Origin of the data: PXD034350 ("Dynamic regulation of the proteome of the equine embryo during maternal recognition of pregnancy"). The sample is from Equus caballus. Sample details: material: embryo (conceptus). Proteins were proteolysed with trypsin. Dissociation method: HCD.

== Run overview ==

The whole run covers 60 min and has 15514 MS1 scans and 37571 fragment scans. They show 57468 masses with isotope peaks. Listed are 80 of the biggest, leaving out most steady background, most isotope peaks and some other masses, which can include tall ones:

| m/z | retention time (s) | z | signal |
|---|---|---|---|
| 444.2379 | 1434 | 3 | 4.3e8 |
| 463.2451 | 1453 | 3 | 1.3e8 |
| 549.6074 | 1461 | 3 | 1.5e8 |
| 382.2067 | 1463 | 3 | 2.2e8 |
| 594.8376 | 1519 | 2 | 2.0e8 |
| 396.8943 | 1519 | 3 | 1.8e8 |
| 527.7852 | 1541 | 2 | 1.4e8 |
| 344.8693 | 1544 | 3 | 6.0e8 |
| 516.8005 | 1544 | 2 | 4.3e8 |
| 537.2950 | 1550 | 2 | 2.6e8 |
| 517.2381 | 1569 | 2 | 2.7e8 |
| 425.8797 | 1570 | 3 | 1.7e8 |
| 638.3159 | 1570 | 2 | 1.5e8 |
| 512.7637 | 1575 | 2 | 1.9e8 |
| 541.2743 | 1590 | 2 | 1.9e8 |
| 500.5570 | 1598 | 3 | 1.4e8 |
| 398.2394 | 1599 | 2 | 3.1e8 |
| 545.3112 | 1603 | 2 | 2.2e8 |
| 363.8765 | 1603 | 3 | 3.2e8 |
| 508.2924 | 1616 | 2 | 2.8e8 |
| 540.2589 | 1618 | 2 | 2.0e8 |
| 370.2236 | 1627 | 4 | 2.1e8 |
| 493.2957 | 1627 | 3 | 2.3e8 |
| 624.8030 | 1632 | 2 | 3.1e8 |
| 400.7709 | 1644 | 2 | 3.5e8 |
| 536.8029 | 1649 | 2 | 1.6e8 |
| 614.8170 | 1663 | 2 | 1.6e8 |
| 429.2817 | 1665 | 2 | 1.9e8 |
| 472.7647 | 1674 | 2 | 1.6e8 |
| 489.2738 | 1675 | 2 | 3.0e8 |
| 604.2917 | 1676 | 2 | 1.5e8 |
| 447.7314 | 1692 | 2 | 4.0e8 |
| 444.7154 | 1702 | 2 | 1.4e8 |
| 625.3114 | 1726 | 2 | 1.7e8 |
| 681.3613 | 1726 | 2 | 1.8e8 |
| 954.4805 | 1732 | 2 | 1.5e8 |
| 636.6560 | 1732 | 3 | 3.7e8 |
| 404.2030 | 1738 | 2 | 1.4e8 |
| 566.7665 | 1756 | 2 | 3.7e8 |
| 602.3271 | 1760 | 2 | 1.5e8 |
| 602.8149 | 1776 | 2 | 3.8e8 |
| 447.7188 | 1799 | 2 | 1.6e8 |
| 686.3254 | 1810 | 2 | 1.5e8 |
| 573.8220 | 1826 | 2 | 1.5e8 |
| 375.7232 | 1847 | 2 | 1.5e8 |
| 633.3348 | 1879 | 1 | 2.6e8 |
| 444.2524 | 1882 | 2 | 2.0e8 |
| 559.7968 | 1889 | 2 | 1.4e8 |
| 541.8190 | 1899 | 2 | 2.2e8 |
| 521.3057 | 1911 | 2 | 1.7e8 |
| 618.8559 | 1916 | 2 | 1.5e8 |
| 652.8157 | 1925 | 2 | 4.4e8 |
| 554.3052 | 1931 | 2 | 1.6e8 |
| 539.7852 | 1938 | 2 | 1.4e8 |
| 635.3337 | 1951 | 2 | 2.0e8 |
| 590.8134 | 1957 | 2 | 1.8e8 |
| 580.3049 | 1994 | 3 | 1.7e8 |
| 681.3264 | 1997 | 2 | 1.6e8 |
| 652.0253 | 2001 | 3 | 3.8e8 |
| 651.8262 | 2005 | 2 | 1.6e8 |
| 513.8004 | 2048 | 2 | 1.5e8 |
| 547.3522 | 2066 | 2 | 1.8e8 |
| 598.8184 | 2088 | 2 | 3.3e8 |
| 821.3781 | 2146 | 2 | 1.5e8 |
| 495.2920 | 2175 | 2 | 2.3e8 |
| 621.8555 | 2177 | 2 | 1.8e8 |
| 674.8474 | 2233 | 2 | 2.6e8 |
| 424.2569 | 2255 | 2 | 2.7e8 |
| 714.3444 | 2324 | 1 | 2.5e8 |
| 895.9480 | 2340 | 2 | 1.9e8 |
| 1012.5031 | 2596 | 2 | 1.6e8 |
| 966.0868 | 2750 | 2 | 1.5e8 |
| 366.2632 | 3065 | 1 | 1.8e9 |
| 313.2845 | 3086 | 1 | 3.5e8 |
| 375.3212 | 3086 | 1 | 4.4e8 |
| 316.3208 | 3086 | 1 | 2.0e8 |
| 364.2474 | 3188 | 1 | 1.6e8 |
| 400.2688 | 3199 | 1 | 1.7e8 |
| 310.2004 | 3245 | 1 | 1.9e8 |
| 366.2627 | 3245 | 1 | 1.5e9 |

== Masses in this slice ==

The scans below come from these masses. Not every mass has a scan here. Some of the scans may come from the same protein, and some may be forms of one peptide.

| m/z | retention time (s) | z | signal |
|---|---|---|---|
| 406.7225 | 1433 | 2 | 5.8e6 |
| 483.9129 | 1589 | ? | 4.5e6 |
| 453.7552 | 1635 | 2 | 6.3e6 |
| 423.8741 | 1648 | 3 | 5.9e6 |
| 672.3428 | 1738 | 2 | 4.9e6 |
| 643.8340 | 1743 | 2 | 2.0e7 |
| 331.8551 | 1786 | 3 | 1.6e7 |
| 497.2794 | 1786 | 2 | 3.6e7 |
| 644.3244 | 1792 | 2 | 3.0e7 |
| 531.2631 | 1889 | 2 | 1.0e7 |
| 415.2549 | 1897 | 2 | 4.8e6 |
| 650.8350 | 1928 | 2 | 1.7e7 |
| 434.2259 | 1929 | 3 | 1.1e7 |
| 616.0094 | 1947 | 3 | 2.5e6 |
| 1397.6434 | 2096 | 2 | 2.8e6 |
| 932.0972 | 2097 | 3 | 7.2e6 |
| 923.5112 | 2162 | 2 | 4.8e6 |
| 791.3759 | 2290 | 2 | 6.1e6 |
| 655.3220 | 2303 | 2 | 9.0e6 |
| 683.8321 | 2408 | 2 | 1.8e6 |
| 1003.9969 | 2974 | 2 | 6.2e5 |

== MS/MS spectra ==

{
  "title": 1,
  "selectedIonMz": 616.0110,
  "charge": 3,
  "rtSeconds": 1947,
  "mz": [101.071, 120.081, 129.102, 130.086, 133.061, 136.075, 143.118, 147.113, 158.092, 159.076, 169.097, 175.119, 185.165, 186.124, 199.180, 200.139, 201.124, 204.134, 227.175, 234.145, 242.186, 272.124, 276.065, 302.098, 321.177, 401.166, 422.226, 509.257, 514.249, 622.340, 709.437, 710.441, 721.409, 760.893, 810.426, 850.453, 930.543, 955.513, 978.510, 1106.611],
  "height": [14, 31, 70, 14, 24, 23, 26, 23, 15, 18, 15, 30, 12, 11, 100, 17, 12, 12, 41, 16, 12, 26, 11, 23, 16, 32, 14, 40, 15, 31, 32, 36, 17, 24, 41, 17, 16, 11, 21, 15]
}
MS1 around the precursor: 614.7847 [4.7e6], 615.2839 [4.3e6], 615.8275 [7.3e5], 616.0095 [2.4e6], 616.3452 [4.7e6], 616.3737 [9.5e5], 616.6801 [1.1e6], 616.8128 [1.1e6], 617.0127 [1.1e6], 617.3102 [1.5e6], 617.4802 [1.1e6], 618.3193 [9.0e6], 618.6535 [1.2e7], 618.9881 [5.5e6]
Likeliest peptide: IIVD(cam)ELKQEVISTSSK - possible, 40%; alternatively IIVDE(cam)LKQEVISTSSK - unlikely, 35%
Positional isomers that this scan does not fully resolve.
Labelled peaks for the leading candidate:
a2 199.18
y1-H2O 129.10
b2 227.18
y14 2+ 810.43
y5 509.26
internal VD(cam)E 401.17
y6 622.34
internal VD(cam) 272.12
y13 2+ 760.89
internal D(cam)E 302.10
y1 147.11
y9 978.51
y8 850.45
y7 721.41
y2 234.15
y3 321.18
internal IVD(cam)E 514.25
y10 1106.61
imm(Q) 101.07
y1-NH3 130.09
y4 422.23
internal LK 242.19
internal IS 201.12

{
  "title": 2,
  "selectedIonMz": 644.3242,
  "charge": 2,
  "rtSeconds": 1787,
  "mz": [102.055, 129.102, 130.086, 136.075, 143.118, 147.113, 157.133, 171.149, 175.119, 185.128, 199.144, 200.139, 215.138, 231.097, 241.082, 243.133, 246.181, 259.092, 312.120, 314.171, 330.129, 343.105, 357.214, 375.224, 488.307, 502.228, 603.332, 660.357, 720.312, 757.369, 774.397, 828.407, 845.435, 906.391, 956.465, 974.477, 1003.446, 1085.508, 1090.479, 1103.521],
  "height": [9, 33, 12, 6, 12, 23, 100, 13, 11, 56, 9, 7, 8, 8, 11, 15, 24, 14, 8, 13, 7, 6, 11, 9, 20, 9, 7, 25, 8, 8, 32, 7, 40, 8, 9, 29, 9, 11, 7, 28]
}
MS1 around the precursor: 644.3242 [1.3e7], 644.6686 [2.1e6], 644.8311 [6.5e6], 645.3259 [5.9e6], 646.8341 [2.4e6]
Likeliest peptide: ALEQ(deam)ANGDLEVK - confident, 99%
Labelled peaks:
a2 157.13
b2 185.13
y8 845.44
y1-H2O 129.10
y7 774.40
y9 974.48
y10 1103.52
y6 660.36
y2 246.18
y1 147.11
y4 488.31
internal LE 243.13
internal EQ(deam) 259.09
b3 314.17
y1-NH3 130.09
y3-H2O 357.21
internal EQ(deam)-H2O 241.08
y10-H2O 1085.51
y3 375.22
imm(E) 102.06
y9-H2O 956.47
internal EQ(deam)-CO 231.10
y7-NH3 757.37
internal LE-CO 215.14
internal EQ(deam)A-H2O 312.12
y8-NH3 828.41
y5 603.33
internal EQ(deam)A 330.13

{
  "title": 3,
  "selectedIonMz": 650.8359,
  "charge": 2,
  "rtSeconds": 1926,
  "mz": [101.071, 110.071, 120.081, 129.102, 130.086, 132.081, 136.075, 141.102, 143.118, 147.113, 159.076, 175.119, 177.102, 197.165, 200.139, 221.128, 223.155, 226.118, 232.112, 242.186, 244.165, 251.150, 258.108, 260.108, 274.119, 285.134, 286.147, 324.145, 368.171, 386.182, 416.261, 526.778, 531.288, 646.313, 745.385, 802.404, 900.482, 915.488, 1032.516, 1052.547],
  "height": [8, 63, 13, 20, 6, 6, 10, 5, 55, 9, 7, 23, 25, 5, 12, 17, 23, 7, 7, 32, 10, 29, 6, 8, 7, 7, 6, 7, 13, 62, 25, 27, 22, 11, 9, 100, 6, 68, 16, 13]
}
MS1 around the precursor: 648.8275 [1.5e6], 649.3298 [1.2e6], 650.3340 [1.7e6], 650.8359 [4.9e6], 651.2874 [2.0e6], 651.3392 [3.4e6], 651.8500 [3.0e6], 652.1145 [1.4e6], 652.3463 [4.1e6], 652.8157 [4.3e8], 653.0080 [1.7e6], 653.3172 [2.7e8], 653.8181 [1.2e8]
Likeliest peptide: TFHLGVDDIQR - confident, 99%
Labelled peaks:
y7 802.40
y8 915.49
imm(H) 110.07
b3 386.18
internal HL 251.15
y9 2+ 526.78
y3 416.26
internal HL-CO 223.16
y1 175.12
y4 531.29
a2 221.13
imm(F) 120.08
b3-H2O 368.17
y9 1052.55
y5 646.31
y6 745.39
imm(Q) 101.07
internal FH 285.13
y2-NH3 286.15

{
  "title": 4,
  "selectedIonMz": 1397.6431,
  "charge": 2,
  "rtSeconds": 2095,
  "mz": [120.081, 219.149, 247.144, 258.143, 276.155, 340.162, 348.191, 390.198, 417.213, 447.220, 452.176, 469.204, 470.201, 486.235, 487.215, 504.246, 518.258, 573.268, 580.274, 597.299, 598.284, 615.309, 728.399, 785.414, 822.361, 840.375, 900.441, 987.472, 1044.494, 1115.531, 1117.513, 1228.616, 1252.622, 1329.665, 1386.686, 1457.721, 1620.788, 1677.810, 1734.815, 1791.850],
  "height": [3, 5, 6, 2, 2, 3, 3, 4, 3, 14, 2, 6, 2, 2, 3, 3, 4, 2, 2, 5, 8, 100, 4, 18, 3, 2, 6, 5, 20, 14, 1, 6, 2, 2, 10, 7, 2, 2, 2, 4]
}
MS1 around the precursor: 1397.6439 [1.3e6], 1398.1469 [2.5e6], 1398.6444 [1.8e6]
Likeliest peptide: FVTSSSSGSYGGGYAGTLAGSDGLPAGNEK - confident, 99%
Labelled peaks:
y6 615.31
y11 1044.49
y8 785.41
y12 1115.53
y4 447.22
y15 1386.69
y6-NH3 598.28
y16 1457.72
internal PAGNE 469.20
b2 247.14
y9 900.44
y13 1228.62
a2 219.15
y10 987.47
y6-H2O 597.30
y3 390.20
y5 518.26
y20 1791.85
y7 728.40
b3 348.19
b5-H2O 504.25
internal PAGN 340.16
b9-H2O 822.36
b4-H2O 417.21
imm(F) 120.08
y14 1329.67
b9 840.38
y2-H2O 258.14
y2 276.16
y18 1677.81
y17 1620.79
y19 1734.82

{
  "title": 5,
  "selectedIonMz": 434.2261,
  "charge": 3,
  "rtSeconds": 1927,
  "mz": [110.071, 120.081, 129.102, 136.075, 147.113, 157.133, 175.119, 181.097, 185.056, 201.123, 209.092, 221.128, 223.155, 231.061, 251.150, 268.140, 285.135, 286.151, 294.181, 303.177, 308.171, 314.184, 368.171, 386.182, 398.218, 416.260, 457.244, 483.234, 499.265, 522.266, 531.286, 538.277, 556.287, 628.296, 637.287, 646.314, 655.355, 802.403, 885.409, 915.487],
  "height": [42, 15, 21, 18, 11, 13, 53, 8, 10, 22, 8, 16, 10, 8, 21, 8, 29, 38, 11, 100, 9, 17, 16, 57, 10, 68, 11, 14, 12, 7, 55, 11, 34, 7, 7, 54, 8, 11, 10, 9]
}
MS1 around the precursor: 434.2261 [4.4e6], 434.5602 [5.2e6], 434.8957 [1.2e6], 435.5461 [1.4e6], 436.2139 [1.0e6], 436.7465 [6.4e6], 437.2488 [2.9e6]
The same neutral mass as scan 3, at another charge and at about the same time. Recurring here: that scan's b3, y1, y3, y4, y5, y7 and y8.
Likeliest peptide: TFHLGVDDIQR - confident, 99%
Labelled peaks:
y2 303.18
y3 416.26
b3 386.18
y4 531.29
y5 646.31
y1 175.12
imm(H) 110.07
y2-NH3 286.15
b5 556.29
internal FH 285.14
internal HL 251.15
b3-H2O 368.17
a2 221.13
imm(F) 120.08
b4 499.27
b5-H2O 538.28
y7 802.40
internal HL-CO 223.16
b8 885.41
internal FHL 398.22
y8 915.49
internal HLG 308.17
b6 655.36
internal DD 231.06

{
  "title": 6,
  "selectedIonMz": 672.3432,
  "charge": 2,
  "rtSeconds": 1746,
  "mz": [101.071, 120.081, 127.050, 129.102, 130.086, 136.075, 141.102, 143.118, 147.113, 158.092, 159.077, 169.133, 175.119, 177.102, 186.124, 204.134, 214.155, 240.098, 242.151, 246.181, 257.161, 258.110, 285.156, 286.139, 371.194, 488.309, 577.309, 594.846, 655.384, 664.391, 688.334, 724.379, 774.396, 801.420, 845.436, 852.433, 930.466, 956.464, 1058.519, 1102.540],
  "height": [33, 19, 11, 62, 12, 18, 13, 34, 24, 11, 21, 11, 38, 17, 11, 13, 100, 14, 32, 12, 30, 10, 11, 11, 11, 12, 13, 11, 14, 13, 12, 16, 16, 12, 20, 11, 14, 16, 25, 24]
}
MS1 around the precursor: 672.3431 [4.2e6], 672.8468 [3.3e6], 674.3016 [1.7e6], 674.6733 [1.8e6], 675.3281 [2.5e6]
Against scan 2, this peptide measures about 56.04 Da heavier. The peaks in common include that scan's y1, y2, y4, y7 and y8.
Likeliest peptide: (cam)-ALEQANGDLEVK - likely, 70%
Labelled peaks:
a2 214.16
y1-H2O 129.10
a1 101.07
b2 242.15
y1 147.11
y10 1102.54
y8 845.44
y9-NH3 956.46
y7 774.40
y2 246.18
y1-NH3 130.09
y4 488.31
internal GDL 286.14
b3 371.19

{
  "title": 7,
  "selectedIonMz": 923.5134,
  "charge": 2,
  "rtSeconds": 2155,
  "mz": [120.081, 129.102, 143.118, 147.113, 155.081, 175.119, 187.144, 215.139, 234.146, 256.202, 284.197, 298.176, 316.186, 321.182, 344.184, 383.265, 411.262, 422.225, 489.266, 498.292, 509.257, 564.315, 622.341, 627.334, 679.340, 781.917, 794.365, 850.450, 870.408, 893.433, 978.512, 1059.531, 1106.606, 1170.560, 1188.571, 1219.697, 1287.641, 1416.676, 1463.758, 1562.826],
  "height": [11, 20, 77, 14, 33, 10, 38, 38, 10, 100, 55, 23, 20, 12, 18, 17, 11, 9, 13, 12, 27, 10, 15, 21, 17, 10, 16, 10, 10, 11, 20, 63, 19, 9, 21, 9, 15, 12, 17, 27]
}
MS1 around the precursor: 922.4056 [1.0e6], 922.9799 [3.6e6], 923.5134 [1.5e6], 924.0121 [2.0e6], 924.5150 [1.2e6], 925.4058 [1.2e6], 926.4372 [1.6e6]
Likeliest peptide: (cam)-IIVDELKQEVISTSSK - likely, 70%
Labelled peaks:
a2 256.20
a1 143.12
b2 284.20
y14 1562.83
y5 509.26
b5 627.33
y9 978.51
y1-H2O 129.10
y10 1106.61
y13 1463.76
b3 383.27
y6 622.34
y1 147.11
b4 498.29
y8 850.45
y14 2+ 781.92
y2 234.15
y4 422.23
y11 1219.70

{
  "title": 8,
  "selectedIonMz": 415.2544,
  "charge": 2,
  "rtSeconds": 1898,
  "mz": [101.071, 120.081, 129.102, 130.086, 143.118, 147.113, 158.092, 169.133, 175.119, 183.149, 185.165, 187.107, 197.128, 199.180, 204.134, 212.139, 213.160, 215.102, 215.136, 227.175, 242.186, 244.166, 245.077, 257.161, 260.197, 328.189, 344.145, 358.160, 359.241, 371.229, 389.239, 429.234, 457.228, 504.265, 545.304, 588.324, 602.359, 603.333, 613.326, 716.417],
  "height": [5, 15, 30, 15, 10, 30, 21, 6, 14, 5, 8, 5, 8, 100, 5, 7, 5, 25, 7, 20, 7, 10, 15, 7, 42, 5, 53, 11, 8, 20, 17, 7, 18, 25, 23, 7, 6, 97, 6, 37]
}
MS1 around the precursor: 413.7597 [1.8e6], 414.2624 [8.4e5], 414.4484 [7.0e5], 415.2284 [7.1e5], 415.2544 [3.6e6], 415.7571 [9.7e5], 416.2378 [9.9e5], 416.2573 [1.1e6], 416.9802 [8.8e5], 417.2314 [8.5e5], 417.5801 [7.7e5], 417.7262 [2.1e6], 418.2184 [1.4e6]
Likeliest peptide: IIVDELK - confident, 98%
Labelled peaks:
a2 199.18
y5 603.33
internal VDE 344.15
y2 260.20
y6 716.42
y1 147.11
y1-H2O 129.10
internal VD 215.10
y4 504.27
b2 227.18
y3-H2O 371.23
internal IVDE 457.23
y3 389.24
internal DE 245.08
y1-NH3 130.09
internal DEL 358.16
internal IV-CO 185.17
y2-H2O 242.19
internal VD-CO 187.11
internal IV 213.16
internal IVD 328.19

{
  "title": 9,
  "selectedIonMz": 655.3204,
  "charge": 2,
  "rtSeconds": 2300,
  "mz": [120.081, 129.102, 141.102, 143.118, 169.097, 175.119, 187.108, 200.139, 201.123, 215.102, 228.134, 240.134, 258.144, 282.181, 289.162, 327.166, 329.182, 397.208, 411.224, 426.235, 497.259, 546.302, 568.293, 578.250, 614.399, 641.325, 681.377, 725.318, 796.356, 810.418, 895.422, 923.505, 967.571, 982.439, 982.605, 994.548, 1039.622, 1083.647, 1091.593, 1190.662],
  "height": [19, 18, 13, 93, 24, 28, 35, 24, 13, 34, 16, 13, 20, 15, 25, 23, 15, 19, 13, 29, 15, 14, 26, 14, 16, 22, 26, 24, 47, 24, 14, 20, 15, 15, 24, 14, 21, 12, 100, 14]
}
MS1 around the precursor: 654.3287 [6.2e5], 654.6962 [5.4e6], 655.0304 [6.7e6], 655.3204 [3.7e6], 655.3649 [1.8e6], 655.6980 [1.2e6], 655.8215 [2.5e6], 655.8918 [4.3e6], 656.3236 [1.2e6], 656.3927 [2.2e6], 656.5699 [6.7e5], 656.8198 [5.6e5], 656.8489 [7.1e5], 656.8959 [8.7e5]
Likeliest peptide: DVLSVAFSSDNR - confident, 99%
Labelled peaks:
y7 796.36
a2 187.11
b2 215.10
y1 175.12
y2 289.16
y6 725.32
internal SVA 258.14
b4-H2O 397.21
imm(F) 120.08
y5 578.25
y8 895.42
internal SVA-H2O 240.13

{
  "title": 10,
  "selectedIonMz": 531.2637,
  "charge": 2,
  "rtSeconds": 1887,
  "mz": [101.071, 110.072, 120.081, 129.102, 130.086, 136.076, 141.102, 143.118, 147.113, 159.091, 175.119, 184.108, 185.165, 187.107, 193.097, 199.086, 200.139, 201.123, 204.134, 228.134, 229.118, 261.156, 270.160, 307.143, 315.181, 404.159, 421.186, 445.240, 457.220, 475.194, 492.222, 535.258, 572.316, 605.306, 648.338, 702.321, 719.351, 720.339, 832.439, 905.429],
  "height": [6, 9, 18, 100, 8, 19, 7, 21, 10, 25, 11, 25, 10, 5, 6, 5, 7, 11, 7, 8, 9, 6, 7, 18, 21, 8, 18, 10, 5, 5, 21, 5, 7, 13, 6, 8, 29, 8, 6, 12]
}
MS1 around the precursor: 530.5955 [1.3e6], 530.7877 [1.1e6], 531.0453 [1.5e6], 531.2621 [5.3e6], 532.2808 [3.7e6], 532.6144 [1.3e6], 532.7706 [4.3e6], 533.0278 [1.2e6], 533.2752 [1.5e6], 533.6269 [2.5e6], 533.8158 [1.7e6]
Likeliest peptide: (cam)-VWNLANC(cam)K - probable, 90%
Labelled peaks:
a1 129.10
y6 719.35
imm(W) 159.09
a2 315.18
y4 492.22
y3 421.19
y2 307.14
y5 605.31
y7 905.43
y1 147.11
y6-NH3 702.32
y3-NH3 404.16
internal NL 228.13
y1-NH3 130.09
internal NL-CO 200.14
b3 457.22
y4-NH3 475.19

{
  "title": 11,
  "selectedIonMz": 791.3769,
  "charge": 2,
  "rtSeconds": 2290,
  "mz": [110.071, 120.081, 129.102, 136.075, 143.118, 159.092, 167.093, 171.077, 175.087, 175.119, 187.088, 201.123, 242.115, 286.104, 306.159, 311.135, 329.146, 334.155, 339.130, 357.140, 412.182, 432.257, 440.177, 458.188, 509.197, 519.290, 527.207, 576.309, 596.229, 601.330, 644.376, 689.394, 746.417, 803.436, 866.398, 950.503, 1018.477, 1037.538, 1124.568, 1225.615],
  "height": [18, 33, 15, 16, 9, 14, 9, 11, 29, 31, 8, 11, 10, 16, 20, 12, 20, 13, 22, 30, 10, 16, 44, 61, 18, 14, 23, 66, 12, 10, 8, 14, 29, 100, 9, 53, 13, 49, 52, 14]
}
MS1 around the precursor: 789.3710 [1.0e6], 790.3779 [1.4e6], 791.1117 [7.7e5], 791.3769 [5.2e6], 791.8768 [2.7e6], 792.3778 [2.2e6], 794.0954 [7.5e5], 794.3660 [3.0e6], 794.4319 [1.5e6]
Likeliest peptide: (pyro)-QSSATSSFGGLGSGSLR - confident, 99%
Labelled peaks:
y9 803.44
y6 576.31
b5 458.19
y10 950.50
y12 1124.57
y11 1037.54
b5-H2O 440.18
imm(F) 120.08
y1 175.12
b4 357.14
y8 746.42
b6-H2O 527.21
b4-H2O 339.13
a4 329.15
y4 432.26
b3 286.10
y5 519.29
y7 689.39
y13 1225.62
a2 171.08
internal SL 201.12

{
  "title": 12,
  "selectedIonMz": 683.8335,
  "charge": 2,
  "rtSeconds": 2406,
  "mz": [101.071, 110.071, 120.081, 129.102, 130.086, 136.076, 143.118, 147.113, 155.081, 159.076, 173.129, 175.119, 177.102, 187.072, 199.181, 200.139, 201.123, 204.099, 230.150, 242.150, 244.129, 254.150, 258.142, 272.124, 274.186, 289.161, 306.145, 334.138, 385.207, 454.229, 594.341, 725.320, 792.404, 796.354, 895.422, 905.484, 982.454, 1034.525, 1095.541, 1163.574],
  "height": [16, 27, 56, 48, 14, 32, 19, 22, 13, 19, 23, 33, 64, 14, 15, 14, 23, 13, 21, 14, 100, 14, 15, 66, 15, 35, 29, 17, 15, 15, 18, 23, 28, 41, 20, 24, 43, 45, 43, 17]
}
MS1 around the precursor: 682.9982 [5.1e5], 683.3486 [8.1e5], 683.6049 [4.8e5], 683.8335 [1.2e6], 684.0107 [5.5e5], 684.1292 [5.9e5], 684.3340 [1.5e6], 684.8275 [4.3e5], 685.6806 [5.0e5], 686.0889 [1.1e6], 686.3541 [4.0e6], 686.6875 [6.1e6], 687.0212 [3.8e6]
Likeliest peptide: D(cam)VLSVAFSSDNR - possible, 45%; alternatively (cam)-DVLSVAFSSDNR - unlikely, 25%
Positional isomers that this scan does not fully resolve.
Labelled peaks for the leading candidate:
a2 244.13
b2 272.12
imm(F) 120.08
y9 982.45
y10 1095.54
y7 796.35
y2 289.16
y1 175.12
internal AFS 306.15
internal LS-CO 173.13
internal LS 201.12
y6 725.32
y8 895.42
b4-H2O 454.23
b3 385.21
internal SVA 258.14

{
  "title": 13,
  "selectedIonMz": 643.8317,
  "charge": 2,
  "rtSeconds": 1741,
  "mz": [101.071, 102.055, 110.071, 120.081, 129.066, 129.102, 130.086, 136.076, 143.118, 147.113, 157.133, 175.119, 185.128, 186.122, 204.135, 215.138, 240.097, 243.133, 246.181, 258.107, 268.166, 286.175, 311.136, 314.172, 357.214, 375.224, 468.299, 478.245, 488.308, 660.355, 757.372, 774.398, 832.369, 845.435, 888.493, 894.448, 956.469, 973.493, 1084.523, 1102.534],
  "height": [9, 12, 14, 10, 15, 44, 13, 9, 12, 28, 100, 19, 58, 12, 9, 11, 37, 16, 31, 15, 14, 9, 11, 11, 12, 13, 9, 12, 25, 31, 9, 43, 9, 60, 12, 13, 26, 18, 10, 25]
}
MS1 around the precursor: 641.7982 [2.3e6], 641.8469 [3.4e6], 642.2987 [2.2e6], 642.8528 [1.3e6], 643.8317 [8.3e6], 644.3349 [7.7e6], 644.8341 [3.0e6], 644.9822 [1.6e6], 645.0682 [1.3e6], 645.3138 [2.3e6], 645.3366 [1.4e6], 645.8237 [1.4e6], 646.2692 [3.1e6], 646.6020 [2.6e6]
Compared with scan 2, this peptide measures about 0.99 Da lighter. Recurring here: scan 2's b3, y1, y2, y3, y4, y6, y7 and y8. Moved by the same mass: scan 2's y9 to 973.49, y10 to 1102.53.
Likeliest peptide: ALEQANGDLEVK - confident, 99%
Labelled peaks:
a2 157.13
y8 845.44
b2 185.13
y1-H2O 129.10
y7 774.40
internal EQ-H2O 240.10
y2 246.18
y6 660.36
y1 147.11
y9-NH3 956.47
y4 488.31
y10 1102.53
y9 973.49
internal LE 243.13
internal EQ 258.11
y1-NH3 130.09
y3 375.22
y9-H2O 2+ 478.25
y3-H2O 357.21
imm(E) 102.06
b3 314.17
internal LE-CO 215.14
y10-H2O 1084.52
a3 286.18
y7-NH3 757.37
imm(Q) 101.07

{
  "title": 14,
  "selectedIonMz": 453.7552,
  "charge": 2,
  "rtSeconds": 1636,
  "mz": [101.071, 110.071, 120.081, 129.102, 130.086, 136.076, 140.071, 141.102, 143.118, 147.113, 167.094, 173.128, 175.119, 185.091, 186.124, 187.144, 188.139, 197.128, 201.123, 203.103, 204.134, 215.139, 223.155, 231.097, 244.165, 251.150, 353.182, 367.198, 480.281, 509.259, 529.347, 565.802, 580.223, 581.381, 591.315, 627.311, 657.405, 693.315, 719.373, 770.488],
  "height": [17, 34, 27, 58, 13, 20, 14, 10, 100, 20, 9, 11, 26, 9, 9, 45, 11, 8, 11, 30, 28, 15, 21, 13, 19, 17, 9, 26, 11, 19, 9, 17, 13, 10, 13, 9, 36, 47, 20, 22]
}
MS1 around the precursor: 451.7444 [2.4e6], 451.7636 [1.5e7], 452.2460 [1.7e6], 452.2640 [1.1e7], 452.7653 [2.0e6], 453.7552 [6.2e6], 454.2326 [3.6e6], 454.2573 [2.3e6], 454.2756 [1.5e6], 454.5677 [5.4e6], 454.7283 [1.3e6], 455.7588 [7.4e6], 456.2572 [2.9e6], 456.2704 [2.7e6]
Likeliest peptide: (cam)-IQQLYGK - likely, 75%
Labelled peaks:
a1 143.12
y1-H2O 129.10
y2 204.13
y3 367.20
y1 147.11
y6-NH3 719.37
imm(Y) 136.08
imm(Q) 101.07
y1-NH3 130.09
y5-NH3 591.32
y4 480.28
y2-H2O 186.12

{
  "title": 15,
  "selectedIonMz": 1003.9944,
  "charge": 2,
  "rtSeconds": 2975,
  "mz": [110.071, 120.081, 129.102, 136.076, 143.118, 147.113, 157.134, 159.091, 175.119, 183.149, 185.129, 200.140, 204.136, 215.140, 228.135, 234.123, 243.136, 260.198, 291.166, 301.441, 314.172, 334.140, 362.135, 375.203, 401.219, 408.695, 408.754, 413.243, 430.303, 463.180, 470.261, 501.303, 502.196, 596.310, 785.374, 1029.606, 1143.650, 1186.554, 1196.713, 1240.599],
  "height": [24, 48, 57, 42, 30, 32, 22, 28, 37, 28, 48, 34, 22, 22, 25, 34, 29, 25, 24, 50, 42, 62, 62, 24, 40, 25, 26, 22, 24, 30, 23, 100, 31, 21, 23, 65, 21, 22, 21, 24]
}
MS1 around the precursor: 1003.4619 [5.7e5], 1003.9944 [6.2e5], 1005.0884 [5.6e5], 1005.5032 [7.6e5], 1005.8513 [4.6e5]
Likeliest peptide: none found

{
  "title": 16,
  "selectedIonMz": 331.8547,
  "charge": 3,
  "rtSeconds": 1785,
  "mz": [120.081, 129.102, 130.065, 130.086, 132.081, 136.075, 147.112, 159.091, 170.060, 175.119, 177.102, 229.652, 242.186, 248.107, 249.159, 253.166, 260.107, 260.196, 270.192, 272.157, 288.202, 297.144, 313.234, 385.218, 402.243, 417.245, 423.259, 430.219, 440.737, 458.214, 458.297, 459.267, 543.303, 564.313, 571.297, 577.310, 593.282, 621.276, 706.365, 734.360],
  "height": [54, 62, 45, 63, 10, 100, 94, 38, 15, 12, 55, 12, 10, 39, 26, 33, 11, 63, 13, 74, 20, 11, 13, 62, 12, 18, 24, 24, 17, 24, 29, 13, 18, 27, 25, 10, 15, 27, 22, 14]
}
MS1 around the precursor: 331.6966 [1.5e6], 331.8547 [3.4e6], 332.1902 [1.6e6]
Likeliest peptide: IRDWYLK - confident, 99%
Labelled peaks:
imm(Y) 136.08
y1 147.11
y1-NH3 130.09
y2 260.20
b3 385.22
y1-H2O 129.10
imm(W) 159.09
b2-NH3 253.17
internal RDWY 621.28
b4 571.30
internal RDW 458.21
y3 423.26
a5 706.37
a4 543.30
y6 2+ 440.74
b5 734.36
b2 270.19
y2-H2O 242.19

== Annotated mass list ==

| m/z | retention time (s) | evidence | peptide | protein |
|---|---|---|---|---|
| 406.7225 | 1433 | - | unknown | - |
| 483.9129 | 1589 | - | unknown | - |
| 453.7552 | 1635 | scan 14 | (cam)-IQQLYGK (uncertain) | MMP26, if the peptide is right |
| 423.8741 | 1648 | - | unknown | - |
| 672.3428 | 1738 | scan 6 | (cam)-ALEQANGDLEVK (uncertain) | Keratin, type I cytoskeletal 19 (A0A3Q2L5E0) (or a close relative), if the peptide is right |
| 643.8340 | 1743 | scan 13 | ALEQANGDLEVK | Keratin, type I cytoskeletal 19 (A0A3Q2L5E0) (or a close relative) |
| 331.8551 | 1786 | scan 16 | IRDWYLK | Keratin, type I cytoskeletal 19 (A0A3Q2L5E0) (or a close relative) |
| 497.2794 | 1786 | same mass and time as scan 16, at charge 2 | IRDWYLK | Keratin, type I cytoskeletal 19 (A0A3Q2L5E0) (or a close relative) |
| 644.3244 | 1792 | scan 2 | ALEQ(deam)ANGDLEVK | Keratin, type I cytoskeletal 19 (A0A3Q2L5E0) (or a close relative) |
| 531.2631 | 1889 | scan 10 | (cam)-VWNLANC(cam)K | RACK1 |
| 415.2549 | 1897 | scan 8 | IIVDELK | RACK1 |
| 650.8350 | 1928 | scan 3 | TFHLGVDDIQR | MMP26 |
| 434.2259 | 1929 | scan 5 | TFHLGVDDIQR | MMP26 |
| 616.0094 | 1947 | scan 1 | IIVD(cam)ELKQEVISTSSK (only a guess) | RACK1, if the peptide is right |
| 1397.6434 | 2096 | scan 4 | FVTSSSSGSYGGGYAGTLAGSDGLPAGNEK | Keratin, type I cytoskeletal 19 (A0A3Q2L5E0) (or a close relative) |
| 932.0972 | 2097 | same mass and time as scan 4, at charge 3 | FVTSSSSGSYGGGYAGTLAGSDGLPAGNEK | Keratin, type I cytoskeletal 19 (A0A3Q2L5E0) (or a close relative) |
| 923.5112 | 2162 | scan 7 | (cam)-IIVDELKQEVISTSSK (uncertain) | RACK1, if the peptide is right |
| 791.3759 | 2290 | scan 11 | (pyro)-QSSATSSFGGLGSGSLR | Keratin, type I cytoskeletal 19 (A0A3Q2L5E0) (or a close relative) |
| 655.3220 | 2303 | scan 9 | DVLSVAFSSDNR | RACK1 |
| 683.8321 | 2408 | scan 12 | D(cam)VLSVAFSSDNR (only a guess) | RACK1, if the peptide is right |
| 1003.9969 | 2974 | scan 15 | unknown | - |

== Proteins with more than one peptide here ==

- Scans 2, 4, 11, 13 and 16: 4 peptides of Keratin, type I cytoskeletal 19 (A0A3Q2L5E0). These scans cover residues 8-24, 52-81 and 100-118 of its 400 residues. Scan 6 may belong here too.
- Scans 8, 9 and 10: 3 peptides of Small ribosomal subunit protein RACK1 (RACK1, F7AWX3). These scans cover residues 107-118, 176-183 and 265-271 of its 325 residues. Scans 1, 7 and 12 may belong here too.